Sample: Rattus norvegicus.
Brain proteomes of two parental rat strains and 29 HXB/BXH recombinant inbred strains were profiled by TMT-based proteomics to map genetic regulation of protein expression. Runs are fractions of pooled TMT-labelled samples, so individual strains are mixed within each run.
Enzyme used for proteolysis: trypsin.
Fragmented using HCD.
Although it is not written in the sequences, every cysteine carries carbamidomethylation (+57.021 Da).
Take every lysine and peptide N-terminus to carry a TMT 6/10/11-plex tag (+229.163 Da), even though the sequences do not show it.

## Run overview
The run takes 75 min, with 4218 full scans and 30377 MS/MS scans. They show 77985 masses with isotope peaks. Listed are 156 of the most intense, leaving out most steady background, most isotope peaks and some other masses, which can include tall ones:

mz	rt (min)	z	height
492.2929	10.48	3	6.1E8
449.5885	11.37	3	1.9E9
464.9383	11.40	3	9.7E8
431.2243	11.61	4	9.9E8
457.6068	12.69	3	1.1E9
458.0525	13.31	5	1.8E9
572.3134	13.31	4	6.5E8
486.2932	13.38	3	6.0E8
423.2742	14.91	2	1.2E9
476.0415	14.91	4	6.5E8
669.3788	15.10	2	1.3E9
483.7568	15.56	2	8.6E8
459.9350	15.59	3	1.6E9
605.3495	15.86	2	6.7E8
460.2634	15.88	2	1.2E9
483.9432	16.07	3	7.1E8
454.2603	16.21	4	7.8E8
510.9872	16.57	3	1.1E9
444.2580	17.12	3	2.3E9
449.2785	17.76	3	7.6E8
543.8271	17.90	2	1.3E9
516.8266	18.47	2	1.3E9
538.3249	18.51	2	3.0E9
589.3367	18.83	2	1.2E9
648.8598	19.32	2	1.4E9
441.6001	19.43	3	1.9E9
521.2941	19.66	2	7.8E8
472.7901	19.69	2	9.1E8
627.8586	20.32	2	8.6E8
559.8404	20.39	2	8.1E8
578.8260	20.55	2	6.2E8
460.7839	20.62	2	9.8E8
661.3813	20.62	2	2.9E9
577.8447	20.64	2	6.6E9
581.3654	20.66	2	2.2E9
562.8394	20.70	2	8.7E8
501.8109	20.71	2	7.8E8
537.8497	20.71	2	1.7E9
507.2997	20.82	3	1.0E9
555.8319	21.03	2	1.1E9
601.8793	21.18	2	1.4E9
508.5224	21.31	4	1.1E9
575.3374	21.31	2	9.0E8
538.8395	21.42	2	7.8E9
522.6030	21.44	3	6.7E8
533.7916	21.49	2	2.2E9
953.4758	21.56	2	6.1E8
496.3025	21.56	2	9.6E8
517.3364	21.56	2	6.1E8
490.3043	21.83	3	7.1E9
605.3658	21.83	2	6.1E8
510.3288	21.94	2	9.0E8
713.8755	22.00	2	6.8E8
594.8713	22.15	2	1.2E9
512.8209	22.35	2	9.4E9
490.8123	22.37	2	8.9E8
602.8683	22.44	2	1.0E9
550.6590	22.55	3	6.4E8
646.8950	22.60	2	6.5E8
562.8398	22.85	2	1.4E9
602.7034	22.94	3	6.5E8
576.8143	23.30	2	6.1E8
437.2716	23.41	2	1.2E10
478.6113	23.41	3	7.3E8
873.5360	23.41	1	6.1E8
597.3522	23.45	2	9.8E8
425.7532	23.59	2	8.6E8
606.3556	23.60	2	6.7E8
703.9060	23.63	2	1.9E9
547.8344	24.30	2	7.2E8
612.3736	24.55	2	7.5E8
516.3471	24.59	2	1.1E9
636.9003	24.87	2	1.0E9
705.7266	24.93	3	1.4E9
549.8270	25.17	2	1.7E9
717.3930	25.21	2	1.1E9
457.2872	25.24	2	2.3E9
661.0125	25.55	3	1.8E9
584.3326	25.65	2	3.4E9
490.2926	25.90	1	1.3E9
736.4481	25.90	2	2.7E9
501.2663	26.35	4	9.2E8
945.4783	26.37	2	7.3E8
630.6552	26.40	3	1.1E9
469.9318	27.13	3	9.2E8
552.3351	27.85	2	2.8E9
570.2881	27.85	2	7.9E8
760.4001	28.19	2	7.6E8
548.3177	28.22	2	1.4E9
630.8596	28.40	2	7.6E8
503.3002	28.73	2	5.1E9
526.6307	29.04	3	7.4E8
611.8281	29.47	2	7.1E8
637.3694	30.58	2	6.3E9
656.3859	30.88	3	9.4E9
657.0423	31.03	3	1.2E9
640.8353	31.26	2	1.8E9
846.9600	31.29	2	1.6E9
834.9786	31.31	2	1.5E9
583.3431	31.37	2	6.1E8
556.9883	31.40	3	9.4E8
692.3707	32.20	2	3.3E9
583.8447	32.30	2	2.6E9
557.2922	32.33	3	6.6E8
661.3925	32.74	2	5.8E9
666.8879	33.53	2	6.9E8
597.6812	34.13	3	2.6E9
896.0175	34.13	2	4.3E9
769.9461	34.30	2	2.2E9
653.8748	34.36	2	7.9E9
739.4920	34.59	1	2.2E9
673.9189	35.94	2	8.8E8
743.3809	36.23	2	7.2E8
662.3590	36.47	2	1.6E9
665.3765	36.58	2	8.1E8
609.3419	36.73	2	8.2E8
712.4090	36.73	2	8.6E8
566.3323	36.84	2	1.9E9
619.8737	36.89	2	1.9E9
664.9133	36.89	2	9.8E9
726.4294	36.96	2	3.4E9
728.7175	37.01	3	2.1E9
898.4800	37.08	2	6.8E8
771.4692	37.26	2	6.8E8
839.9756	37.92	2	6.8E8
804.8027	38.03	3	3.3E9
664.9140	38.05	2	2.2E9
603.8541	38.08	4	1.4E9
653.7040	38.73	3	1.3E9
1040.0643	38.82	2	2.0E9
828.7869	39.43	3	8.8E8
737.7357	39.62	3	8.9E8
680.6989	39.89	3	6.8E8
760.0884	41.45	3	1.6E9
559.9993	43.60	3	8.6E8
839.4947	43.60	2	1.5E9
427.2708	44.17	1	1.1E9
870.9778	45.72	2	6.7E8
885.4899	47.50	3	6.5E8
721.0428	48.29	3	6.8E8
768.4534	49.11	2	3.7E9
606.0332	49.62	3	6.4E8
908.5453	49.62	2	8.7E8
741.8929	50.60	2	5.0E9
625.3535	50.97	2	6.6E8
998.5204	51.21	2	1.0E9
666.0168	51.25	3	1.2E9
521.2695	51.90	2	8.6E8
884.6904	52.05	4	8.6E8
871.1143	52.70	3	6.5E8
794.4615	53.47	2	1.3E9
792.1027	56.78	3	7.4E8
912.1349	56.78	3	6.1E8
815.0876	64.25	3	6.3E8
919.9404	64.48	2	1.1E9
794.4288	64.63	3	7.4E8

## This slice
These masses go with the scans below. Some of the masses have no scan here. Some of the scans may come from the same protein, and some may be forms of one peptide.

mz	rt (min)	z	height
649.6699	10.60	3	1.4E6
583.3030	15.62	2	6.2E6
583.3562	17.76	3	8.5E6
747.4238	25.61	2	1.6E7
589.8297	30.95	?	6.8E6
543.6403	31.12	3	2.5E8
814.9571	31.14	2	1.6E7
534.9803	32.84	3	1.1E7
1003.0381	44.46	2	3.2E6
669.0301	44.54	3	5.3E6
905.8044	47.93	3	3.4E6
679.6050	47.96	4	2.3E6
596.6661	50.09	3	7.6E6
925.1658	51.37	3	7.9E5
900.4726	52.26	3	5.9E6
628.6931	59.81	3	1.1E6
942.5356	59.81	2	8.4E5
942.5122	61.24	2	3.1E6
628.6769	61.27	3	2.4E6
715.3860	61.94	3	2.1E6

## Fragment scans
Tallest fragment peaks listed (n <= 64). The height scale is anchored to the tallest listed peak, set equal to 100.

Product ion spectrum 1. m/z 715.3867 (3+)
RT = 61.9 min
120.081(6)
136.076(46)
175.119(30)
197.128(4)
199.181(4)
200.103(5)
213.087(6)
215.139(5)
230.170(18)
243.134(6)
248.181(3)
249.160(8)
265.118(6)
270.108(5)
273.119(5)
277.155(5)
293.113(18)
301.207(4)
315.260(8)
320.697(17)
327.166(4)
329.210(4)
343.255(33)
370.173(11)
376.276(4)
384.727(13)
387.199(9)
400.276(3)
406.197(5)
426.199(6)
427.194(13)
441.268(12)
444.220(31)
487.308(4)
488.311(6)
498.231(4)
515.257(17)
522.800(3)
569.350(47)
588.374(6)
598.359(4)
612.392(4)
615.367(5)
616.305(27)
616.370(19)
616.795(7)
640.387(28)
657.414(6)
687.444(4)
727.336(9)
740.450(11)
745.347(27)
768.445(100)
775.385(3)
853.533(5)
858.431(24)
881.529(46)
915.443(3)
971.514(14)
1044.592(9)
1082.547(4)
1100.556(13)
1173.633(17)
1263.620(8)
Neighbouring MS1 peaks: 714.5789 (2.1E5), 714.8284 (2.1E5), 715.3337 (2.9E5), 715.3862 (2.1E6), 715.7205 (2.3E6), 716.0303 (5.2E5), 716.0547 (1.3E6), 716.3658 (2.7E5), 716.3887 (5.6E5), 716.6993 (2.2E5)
Ranking:
* LPEAQLYELLETAGPDR [0.99]
Source protein: Zinc finger CCCH-type antiviral protein 1 (Zc3hav1, Q8K3Y6)
Identified fragments: Y immonium 136.076; y1 175.119; internal AQ 200.103; internal PD 213.087; internal EL-CO 215.139; tag ion 230.170; internal EL 243.134; internal LY-CO 249.160; internal YE-CO 265.118; internal GPD 270.108; y2-NH3 273.119; internal LY 277.155; internal YE 293.113; a1 315.260; internal TAGP 327.166; b1 343.255; y3-NH3 370.173; y3 387.199; internal LYE 406.197; internal PEAQ 426.199; y4-NH3 427.194; y4 444.220; y5-NH3 498.231; y5 515.257; b3 569.350; a4 612.392; y6 616.305; b4 640.387; y7-H2O 727.336; a5 740.450; y7 745.347; b5 768.445; a6 853.533; y8 858.431; b6 881.529; y9 971.514; b7 1044.592; y10-H2O 1082.547; y10 1100.556; b8 1173.633; y11 1263.620

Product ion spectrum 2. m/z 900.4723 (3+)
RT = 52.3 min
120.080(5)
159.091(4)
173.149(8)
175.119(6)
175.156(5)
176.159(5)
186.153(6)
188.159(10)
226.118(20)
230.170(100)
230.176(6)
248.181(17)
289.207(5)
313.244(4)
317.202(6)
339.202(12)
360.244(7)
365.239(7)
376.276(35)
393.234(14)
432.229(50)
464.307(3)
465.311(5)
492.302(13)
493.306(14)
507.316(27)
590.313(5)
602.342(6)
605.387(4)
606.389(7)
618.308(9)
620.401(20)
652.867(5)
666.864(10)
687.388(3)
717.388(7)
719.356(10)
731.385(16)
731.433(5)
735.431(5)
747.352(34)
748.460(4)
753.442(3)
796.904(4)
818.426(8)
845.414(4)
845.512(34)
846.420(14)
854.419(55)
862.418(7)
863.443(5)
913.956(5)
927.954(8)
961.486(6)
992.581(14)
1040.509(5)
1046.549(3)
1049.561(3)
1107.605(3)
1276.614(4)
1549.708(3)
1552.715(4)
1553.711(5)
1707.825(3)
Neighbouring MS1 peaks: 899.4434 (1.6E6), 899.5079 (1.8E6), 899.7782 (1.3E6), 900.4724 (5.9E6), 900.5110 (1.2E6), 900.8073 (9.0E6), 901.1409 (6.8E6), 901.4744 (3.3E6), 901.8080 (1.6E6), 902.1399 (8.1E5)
Ranking:
* SDWEVKEEMDFPQLMK [0.99]
Source protein: Eukaryotic translation initiation factor 3 subunit D (Eif3d, Q6AYK8)
Identified fragments: F immonium 120.080; W immonium 159.091; internal PQ 226.118; tag ion 230.170; a1 289.207; b1 317.202; internal PQL 339.202; y1 376.276; b2 432.229; y2 507.316; a3 590.313; b6++ 602.342; b3 618.308; y3 620.401; b7++ 666.864; a4 719.356; b8++ 731.385; y4-NH3 731.433; b4 747.352; y4 748.460; b9++ 796.904; a5 818.426; b10-H2O++ 845.414; y5 845.512; b5 846.420; b10++ 854.419; b11++ 927.954; y6 992.581; b13++ 1040.509; y7 1107.605; b10 1707.825

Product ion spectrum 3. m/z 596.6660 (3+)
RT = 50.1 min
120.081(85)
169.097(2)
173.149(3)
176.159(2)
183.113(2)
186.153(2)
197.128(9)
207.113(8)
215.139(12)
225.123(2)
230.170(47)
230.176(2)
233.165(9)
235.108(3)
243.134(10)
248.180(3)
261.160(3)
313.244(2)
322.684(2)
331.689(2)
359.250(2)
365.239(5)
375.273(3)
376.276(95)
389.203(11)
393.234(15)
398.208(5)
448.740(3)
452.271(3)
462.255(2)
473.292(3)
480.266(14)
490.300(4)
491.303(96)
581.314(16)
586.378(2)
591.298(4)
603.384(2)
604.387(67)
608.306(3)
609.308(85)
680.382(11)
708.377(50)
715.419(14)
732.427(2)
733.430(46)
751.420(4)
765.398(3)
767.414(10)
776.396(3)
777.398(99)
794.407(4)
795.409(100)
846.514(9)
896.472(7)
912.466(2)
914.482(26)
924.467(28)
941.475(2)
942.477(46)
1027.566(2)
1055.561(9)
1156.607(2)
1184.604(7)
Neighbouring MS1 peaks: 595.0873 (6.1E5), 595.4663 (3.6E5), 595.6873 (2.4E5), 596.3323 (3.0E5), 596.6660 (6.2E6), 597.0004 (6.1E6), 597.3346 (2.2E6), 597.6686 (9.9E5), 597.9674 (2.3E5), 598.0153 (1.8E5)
Ranking:
* YSEVSFLELDK [0.99]
Source protein: Nuclear receptor binding protein 2 (Nrbp2, D3ZA69)
Identified fragments: F immonium 120.081; internal SF-CO 207.113; internal LE-CO 215.139; internal LE-H2O 225.123; tag ion 230.170; internal FL-CO 233.165; internal SF 235.108; internal LE 243.134; internal FL 261.160; y1-NH3 359.250; a1 365.239; y1 376.276; b1 393.234; a2 452.271; b2-H2O 462.255; y2-H2O 473.292; b2 480.266; y2 491.303; a3 581.314; y3-H2O 586.378; b3-H2O 591.298; y3 604.387; b3 609.308; a4 680.382; b4 708.377; y4-H2O 715.419; y4 733.430; a5 767.414; b5-H2O 777.398; b5 795.409; y5 846.514; a6 914.482; b6-H2O 924.467; b6 942.477; a7 1027.566; b7 1055.561; a8 1156.607; b8 1184.604

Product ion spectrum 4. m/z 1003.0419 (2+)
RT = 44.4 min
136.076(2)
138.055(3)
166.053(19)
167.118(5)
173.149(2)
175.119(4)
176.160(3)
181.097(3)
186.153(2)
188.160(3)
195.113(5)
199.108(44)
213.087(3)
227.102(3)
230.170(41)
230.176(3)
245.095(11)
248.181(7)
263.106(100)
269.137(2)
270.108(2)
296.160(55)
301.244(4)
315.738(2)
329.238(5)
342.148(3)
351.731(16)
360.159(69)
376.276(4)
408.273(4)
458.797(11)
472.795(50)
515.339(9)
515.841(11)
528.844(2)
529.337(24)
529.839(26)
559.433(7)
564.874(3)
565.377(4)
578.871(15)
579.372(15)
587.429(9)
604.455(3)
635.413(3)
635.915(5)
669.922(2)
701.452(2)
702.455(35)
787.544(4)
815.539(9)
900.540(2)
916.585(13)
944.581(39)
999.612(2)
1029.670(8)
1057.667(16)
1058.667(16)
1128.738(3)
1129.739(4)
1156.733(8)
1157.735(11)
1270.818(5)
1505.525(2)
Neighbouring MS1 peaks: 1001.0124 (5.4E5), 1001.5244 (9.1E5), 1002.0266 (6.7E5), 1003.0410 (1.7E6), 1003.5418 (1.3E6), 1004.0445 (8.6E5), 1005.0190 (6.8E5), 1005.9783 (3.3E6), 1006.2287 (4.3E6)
Ranking:
* KDLEIVLCSEPPM(ox) [0.99]
Source protein: Calretinin (Calb2, P47728)
Identified fragments: y1 166.053; internal PP-CO 167.118; internal PP 195.113; y2-CH4SO 199.108; internal EP 227.102; tag ion 230.170; y2-H2O 245.095; y2 263.106; y3-CH4SO 296.160; y3-H2O 342.148; y3 360.159; a1 559.433; b6++ 578.871; b6++ M+1 579.372; b1 587.429; b7++ 635.413; b2 702.455; a3 787.544; b3 815.539; a4 916.585; b4 944.581; a5 1029.670; b5 1057.667; b5 M+1 1058.667; a6 1128.738; a6 M+1 1129.739; b6 1156.733; b6 M+1 1157.735

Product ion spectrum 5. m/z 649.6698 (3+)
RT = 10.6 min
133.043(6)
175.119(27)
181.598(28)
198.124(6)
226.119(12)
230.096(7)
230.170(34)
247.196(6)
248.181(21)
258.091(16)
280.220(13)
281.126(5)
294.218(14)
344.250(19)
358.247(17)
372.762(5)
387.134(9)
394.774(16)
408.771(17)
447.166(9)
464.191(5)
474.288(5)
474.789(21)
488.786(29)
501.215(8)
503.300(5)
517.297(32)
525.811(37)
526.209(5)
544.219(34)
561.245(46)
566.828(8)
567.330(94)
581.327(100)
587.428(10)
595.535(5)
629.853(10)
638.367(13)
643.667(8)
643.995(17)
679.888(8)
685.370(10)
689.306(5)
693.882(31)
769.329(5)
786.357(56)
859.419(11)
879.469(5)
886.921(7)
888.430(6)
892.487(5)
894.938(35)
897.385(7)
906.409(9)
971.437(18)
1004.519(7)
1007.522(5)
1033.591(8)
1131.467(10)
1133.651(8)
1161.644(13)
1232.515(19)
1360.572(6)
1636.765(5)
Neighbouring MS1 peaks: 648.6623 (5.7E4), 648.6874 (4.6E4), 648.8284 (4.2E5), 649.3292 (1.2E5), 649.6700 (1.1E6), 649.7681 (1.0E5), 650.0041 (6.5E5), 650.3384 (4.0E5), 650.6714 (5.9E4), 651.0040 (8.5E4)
Ranking:
* KQTCGQPQPCER [0.99]
Source protein: Zinc finger CCCH-type antiviral protein 1 (Zc3hav1, Q8K3Y6)
Identified fragments: C(cam) immonium 133.043; y1 175.119; internal QP-CO 198.124; internal QP 226.119; internal PC-CO 230.096; tag ion 230.170; internal PC 258.091; y4++ 281.126; b1++ 294.218; b2++ 358.247; internal PCE 387.134; b3++ 408.771; y3-NH3 447.166; y3 464.191; b4++ 488.786; b5++ 517.297; y4-NH3 544.219; y4 561.245; b6++ 581.327; b1 587.428; b7++ 629.853; p-H2O+++ 643.667; p-NH3+++ 643.995; b8-NH3++ 685.370; y5 689.306; b8++ 693.882; y6-NH3 769.329; y6 786.357; y7-NH3 897.385; y8 971.437; b5 1033.591; y9 1131.467; a6 1133.651; b6 1161.644; y10 1232.515; y11 1360.572

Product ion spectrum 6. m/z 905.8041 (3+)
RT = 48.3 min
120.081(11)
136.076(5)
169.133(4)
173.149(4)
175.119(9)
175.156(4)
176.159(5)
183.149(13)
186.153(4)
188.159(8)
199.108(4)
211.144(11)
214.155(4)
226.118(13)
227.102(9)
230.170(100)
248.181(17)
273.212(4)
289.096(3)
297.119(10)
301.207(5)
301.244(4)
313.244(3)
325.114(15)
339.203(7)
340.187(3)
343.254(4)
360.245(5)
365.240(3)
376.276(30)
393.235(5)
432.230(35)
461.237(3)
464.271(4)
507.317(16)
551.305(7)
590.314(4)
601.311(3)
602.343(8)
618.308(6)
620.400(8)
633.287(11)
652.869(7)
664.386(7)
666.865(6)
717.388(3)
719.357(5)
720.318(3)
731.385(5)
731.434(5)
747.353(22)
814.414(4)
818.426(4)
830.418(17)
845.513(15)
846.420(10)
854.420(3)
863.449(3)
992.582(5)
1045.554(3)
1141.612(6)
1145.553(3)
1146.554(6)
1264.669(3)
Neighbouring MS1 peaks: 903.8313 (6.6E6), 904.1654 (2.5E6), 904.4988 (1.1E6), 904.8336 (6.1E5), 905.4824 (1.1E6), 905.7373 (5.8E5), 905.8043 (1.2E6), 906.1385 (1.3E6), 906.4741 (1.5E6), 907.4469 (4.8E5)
Against scan 2, the neutral mass is about 16.00 Da heavier. Shared peaks include that scan's b6++, b7++, b8++, y1, y2, y3, y5 and y6.
Ranking:
* SDWEVKEEM(ox)DFPQLMK [0.99]
Source protein: Eukaryotic translation initiation factor 3 subunit D (Eif3d, Q6AYK8)
Identified fragments: F immonium 120.081; tag ion 230.170; internal PQL 339.203; y1 376.276; b2 432.230; y2 507.317; a3 590.314; b6++ 602.343; b3 618.308; y3 620.400; b7++ 666.865; a4 719.357; b8++ 731.385; y4-NH3 731.434; b4 747.353; a5 818.426; y5 845.513; b5 846.420; y6 992.582

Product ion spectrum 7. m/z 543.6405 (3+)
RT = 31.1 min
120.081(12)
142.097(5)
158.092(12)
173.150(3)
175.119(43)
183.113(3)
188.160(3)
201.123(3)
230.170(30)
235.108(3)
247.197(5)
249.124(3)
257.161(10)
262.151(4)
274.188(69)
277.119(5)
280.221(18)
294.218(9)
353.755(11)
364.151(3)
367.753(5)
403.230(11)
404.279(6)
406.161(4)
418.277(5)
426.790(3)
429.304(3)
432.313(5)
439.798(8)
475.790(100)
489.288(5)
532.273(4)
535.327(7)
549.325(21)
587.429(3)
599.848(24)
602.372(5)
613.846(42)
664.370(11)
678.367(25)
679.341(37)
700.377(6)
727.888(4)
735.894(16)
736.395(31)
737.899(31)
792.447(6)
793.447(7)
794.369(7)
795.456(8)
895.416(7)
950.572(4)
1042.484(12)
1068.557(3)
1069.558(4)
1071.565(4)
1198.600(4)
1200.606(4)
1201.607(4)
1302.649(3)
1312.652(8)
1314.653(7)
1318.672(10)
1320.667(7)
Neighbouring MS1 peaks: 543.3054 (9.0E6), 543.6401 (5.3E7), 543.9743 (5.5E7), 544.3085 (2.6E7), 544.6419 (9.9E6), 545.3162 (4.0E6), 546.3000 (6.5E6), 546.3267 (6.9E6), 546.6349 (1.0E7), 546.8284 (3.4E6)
Ranking:
* KFTDFEEVR [0.99]
Source protein: Dynamin-1 (Dnm1, P21575)
Identified fragments: F immonium 120.081; y1-NH3 158.092; y1 175.119; tag ion 230.170; internal FT 249.124; y2-NH3 257.161; y2 274.188; internal FE 277.119; b1++ 294.218; internal FTD 364.151; b2++ 367.753; y3 403.230; internal FEE 406.161; b3++ 418.277; b4++ 475.790; y4 532.273; b5++ 549.325; b1 587.429; b6++ 613.846; b7++ 678.367; y5 679.341; y6 794.369; y7 895.416; b4 950.572; y8 1042.484

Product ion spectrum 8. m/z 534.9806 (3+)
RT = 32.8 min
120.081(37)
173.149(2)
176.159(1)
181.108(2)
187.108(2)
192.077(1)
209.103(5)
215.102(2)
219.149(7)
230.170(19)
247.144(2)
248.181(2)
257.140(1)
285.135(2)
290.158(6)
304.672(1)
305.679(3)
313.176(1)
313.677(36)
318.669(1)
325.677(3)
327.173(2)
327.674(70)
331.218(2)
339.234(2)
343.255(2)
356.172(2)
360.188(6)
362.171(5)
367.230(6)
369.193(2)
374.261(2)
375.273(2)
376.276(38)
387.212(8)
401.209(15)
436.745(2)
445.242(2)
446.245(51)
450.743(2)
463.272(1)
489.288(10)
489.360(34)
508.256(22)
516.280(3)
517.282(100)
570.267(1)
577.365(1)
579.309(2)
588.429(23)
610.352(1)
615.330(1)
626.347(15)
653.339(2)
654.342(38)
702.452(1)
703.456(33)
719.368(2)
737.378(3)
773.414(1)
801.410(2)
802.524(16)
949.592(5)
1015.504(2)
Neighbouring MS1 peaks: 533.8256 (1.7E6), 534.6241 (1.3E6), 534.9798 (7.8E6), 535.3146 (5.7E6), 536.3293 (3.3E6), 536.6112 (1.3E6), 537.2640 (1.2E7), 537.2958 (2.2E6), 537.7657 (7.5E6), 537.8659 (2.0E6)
Ranking:
* TDAHFVDVIK [0.99]
Source protein: Adenylate cyclase type 9 (Adcy9, M0R5U4)
Identified fragments: F immonium 120.081; internal AH-CO 181.108; internal VD-CO 187.108; internal AH 209.103; internal VD 215.102; internal FV-CO 219.149; tag ion 230.170; internal FV 247.144; internal HF-CO 257.140; internal HF 285.135; b4-H2O++ 318.669; b4++ 327.674; b1 331.218; internal AHF 356.172; internal FVD 362.171; y1 376.276; b5++ 401.209; b2 446.245; b6++ 450.743; a3 489.288; y2 489.360; b7++ 508.256; b3 517.282; y3 588.429; a4 626.347; b4 654.342; y4 703.456; a5 773.414; b5 801.410; y5 802.524; y6 949.592; b7 1015.504

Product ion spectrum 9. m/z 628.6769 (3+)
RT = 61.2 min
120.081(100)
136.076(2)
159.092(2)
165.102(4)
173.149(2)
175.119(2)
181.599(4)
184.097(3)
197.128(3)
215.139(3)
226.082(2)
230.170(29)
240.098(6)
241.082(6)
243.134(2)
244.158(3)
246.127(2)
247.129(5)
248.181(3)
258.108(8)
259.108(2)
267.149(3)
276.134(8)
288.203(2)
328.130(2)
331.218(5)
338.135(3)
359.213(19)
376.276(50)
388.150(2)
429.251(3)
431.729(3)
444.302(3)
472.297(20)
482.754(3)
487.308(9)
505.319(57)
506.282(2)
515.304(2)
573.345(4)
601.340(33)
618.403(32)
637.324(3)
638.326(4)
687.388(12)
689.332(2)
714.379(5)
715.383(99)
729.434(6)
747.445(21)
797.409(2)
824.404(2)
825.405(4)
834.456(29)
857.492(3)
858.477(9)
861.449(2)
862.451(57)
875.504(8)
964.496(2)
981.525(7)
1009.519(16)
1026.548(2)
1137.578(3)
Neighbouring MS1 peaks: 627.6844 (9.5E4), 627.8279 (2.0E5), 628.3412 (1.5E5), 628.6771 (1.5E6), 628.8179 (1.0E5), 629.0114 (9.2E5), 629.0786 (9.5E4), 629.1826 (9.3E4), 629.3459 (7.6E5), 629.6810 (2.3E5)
Ranking:
* ELENFFQELEK [0.99]
Source protein: Calretinin (Calb2, P47728)
Identified fragments: F immonium 120.081; internal LE-CO 215.139; tag ion 230.170; internal QE-H2O 240.098; internal LE 243.134; y2-H2O++ 244.158; internal QE 258.108; internal FQ 276.134; a1 331.218; b1 359.213; y1 376.276; y5-H2O++ 429.251; a2 444.302; b2 472.297; y2-H2O 487.308; y2 505.319; a3 573.345; b3 601.340; y3 618.403; a4 687.388; b4 715.383; y4-H2O 729.434; y4 747.445; a5 834.456; y5-H2O 857.492; y5-NH3 858.477; b5 862.451; y5 875.504; a6 981.525; b6 1009.519; b7 1137.578

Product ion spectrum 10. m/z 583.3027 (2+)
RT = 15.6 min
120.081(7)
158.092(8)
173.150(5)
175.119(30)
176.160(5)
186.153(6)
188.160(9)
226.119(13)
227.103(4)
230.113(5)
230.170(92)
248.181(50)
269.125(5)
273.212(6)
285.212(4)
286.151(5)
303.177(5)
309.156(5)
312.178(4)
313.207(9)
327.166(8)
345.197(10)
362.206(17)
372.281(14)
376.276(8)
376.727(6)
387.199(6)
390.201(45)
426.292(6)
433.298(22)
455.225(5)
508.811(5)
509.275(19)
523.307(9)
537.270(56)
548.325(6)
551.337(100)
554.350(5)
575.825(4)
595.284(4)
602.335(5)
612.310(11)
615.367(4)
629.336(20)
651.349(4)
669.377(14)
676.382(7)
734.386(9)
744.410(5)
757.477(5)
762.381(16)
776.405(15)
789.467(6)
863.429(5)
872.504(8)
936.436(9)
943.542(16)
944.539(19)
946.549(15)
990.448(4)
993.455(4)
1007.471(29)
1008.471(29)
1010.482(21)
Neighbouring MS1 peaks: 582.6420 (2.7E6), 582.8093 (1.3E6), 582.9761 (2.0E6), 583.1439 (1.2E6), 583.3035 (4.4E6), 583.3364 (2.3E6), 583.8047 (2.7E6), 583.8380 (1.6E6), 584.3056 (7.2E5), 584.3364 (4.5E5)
Ranking:
* CFPQTQR [0.98]
Source protein: Adenylate cyclase type 9 (Adcy9, M0R5U4)
Identified fragments: F immonium 120.081; y1-NH3 158.092; y1 175.119; tag ion 230.170; y2-NH3 286.151; y2 303.177; internal PQT-H2O 309.156; internal PQT 327.166; a1 362.206; y3-NH3 387.199; b1 390.201; internal PQTQ 455.225; a2 509.275; b2 537.270; y5-NH3 612.310; y5 629.336; a4 734.386; b4 762.381; y6 776.405; b5 863.429

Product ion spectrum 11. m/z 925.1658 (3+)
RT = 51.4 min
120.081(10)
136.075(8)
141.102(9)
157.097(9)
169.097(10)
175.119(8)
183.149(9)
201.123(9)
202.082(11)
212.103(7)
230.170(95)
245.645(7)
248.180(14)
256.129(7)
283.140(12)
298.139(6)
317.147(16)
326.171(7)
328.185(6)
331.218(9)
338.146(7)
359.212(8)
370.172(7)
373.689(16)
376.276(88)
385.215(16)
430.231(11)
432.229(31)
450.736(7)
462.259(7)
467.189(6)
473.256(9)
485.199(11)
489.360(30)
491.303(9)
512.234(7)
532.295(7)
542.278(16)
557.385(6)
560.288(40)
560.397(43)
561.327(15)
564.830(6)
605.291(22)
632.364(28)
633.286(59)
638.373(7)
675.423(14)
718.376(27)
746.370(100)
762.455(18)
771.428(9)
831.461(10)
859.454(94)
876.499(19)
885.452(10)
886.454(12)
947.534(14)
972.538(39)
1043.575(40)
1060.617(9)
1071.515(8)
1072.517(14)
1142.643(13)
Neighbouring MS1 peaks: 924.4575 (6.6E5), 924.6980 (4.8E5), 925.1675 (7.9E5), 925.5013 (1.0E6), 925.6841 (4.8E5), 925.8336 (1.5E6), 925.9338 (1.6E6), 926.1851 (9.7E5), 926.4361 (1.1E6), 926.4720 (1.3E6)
Ranking:
* ENCLILAVSPANSDLANSDALK [0.99]
Source protein: Dynamin-1 (Dnm1, P21575)
Identified fragments: internal PA-CO 141.102; internal PA 169.097; internal NS 202.082; tag ion 230.170; internal SPA 256.129; internal PAN 283.140; a1 331.218; b1 359.212; internal SPAN 370.172; y1 376.276; b2 473.256; internal PANSD 485.199; y2 489.360; y3 560.397; a3 605.291; b3 633.286; y4 675.423; a4 718.376; b4 746.370; y5 762.455; a5 831.461; b5 859.454; y6 876.499; y7 947.534; b6 972.538; b7 1043.575; y8 1060.617; b8 1142.643

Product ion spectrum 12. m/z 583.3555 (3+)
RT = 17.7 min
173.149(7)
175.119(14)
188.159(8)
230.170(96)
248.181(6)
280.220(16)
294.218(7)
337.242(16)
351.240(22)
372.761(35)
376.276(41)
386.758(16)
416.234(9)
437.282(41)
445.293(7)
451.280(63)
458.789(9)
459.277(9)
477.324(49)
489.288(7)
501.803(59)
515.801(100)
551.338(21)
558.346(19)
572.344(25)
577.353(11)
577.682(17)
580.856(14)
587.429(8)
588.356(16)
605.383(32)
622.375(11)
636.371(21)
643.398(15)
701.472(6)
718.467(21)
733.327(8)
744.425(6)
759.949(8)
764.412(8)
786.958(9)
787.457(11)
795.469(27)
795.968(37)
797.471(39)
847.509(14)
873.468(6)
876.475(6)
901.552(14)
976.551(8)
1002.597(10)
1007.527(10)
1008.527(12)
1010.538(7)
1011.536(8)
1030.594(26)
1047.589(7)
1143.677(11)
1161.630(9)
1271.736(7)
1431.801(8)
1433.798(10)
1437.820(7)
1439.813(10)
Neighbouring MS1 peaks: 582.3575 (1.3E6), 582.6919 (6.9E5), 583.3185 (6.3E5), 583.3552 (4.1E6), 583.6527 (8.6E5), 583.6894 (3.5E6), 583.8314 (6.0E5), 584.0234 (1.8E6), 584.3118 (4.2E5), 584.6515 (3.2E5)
Ranking:
* KNAEELQTK [0.99]
Source protein: Apolipoprotein A-IV (Apoa4, P02651)
Identified fragments: tag ion 230.170; b1++ 294.218; b2++ 351.240; y1 376.276; b3++ 386.758; b4++ 451.280; y2 477.324; b5++ 515.801; b6++ 572.344; p-H2O+++ 577.353; p-NH3+++ 577.682; b1 587.429; y3-NH3 588.356; y3 605.383; b7++ 636.371; b2 701.472; y4 718.467; y5 847.509; b4 901.552; y6 976.551; a5 1002.597; b5 1030.594; y7 1047.589; b6 1143.677; y8 1161.630; b7 1271.736

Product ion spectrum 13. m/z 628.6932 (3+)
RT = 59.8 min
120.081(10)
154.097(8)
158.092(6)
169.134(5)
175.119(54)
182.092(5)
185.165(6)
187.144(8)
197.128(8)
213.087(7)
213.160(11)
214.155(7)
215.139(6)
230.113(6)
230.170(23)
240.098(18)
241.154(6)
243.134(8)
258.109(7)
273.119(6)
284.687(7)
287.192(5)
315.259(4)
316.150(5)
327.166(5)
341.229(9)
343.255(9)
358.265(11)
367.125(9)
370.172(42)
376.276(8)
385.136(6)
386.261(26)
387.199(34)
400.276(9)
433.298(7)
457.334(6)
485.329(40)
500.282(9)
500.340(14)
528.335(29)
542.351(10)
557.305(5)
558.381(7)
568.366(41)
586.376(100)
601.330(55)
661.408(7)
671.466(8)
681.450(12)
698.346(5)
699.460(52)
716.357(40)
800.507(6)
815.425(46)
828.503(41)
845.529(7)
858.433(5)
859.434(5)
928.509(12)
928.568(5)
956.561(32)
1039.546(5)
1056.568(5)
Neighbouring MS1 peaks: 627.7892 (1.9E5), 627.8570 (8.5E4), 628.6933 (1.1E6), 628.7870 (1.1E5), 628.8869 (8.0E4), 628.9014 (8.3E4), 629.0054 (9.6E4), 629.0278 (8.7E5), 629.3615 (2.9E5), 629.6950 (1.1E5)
Ranking:
* GVVTIEQIVDTLPDR [0.99]
Source protein: Polyunsaturated fatty acid 5-lipoxygenase (Alox5, P12527)
Identified fragments: y1-NH3 158.092; y1 175.119; internal IV-CO 185.165; internal TI-CO 187.144; internal TI-H2O 197.128; internal PD 213.087; internal IV 213.160; internal TI 215.139; internal EQ-CO 230.113; tag ion 230.170; internal EQ-H2O 240.098; internal IE 243.134; internal EQ 258.109; y2-NH3 273.119; b1 287.192; internal VDT 316.150; a2 358.265; y3-NH3 370.172; b2 386.261; y3 387.199; a3 457.334; b3 485.329; y4 500.282; a4 558.381; b4-H2O 568.366; b4 586.376; y5 601.330; a5 671.466; b5-H2O 681.450; y6-H2O 698.346; b5 699.460; y6 716.357; a6 800.507; y7 815.425; b6 828.503; y8 928.509; a7 928.568; b7 956.561; y9-NH3 1039.546; y9 1056.568

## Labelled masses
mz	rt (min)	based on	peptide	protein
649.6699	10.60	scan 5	KQTCGQPQPCER	Zc3hav1
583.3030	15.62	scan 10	CFPQTQR	Adcy9
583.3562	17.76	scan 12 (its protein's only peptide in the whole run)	KNAEELQTK	Apoa4 (rests on one peptide)
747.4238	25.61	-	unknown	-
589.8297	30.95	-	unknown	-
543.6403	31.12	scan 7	KFTDFEEVR	Dnm1
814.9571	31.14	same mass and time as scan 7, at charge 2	KFTDFEEVR	Dnm1
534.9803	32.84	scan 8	TDAHFVDVIK	Adcy9
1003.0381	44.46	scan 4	KDLEIVLCSEPPM(ox)	Calb2
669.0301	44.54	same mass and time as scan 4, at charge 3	KDLEIVLCSEPPM(ox)	Calb2
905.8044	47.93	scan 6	SDWEVKEEM(ox)DFPQLMK	Eif3d
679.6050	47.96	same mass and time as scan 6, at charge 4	SDWEVKEEM(ox)DFPQLMK	Eif3d
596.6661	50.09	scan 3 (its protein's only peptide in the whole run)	YSEVSFLELDK	Nrbp2 (rests on one peptide)
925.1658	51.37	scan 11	ENCLILAVSPANSDLANSDALK	Dnm1
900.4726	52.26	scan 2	SDWEVKEEMDFPQLMK	Eif3d
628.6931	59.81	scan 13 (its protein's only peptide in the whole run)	GVVTIEQIVDTLPDR	Alox5 (rests on one peptide)
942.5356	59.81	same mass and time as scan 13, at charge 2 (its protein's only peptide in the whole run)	GVVTIEQIVDTLPDR	Alox5 (rests on one peptide)
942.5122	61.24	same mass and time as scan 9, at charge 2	ELENFFQELEK	Calb2
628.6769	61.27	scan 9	ELENFFQELEK	Calb2
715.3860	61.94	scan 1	LPEAQLYELLETAGPDR	Zc3hav1

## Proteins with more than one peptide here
- Scans 1 and 5: 2 peptides of Zinc finger CCCH-type antiviral protein 1 (Zc3hav1, Q8K3Y6). These scans cover residues 32-48 and 159-170 of its 776 residues.
- Scans 4 and 9: 2 peptides of Calretinin (Calb2, P47728). These scans cover residues 40-50 and 259-271 of its 271 residues.
- Scans 7 and 11: 2 peptides of Dynamin-1 (Dnm1, P21575). These scans cover residues 90-98 and 167-188 of its 864 residues.
- Scans 8 and 10: 2 peptides of Adenylate cyclase type 9 (Adcy9, M0R5U4). These scans cover residues 108-114 and 743-752 of its 1373 residues.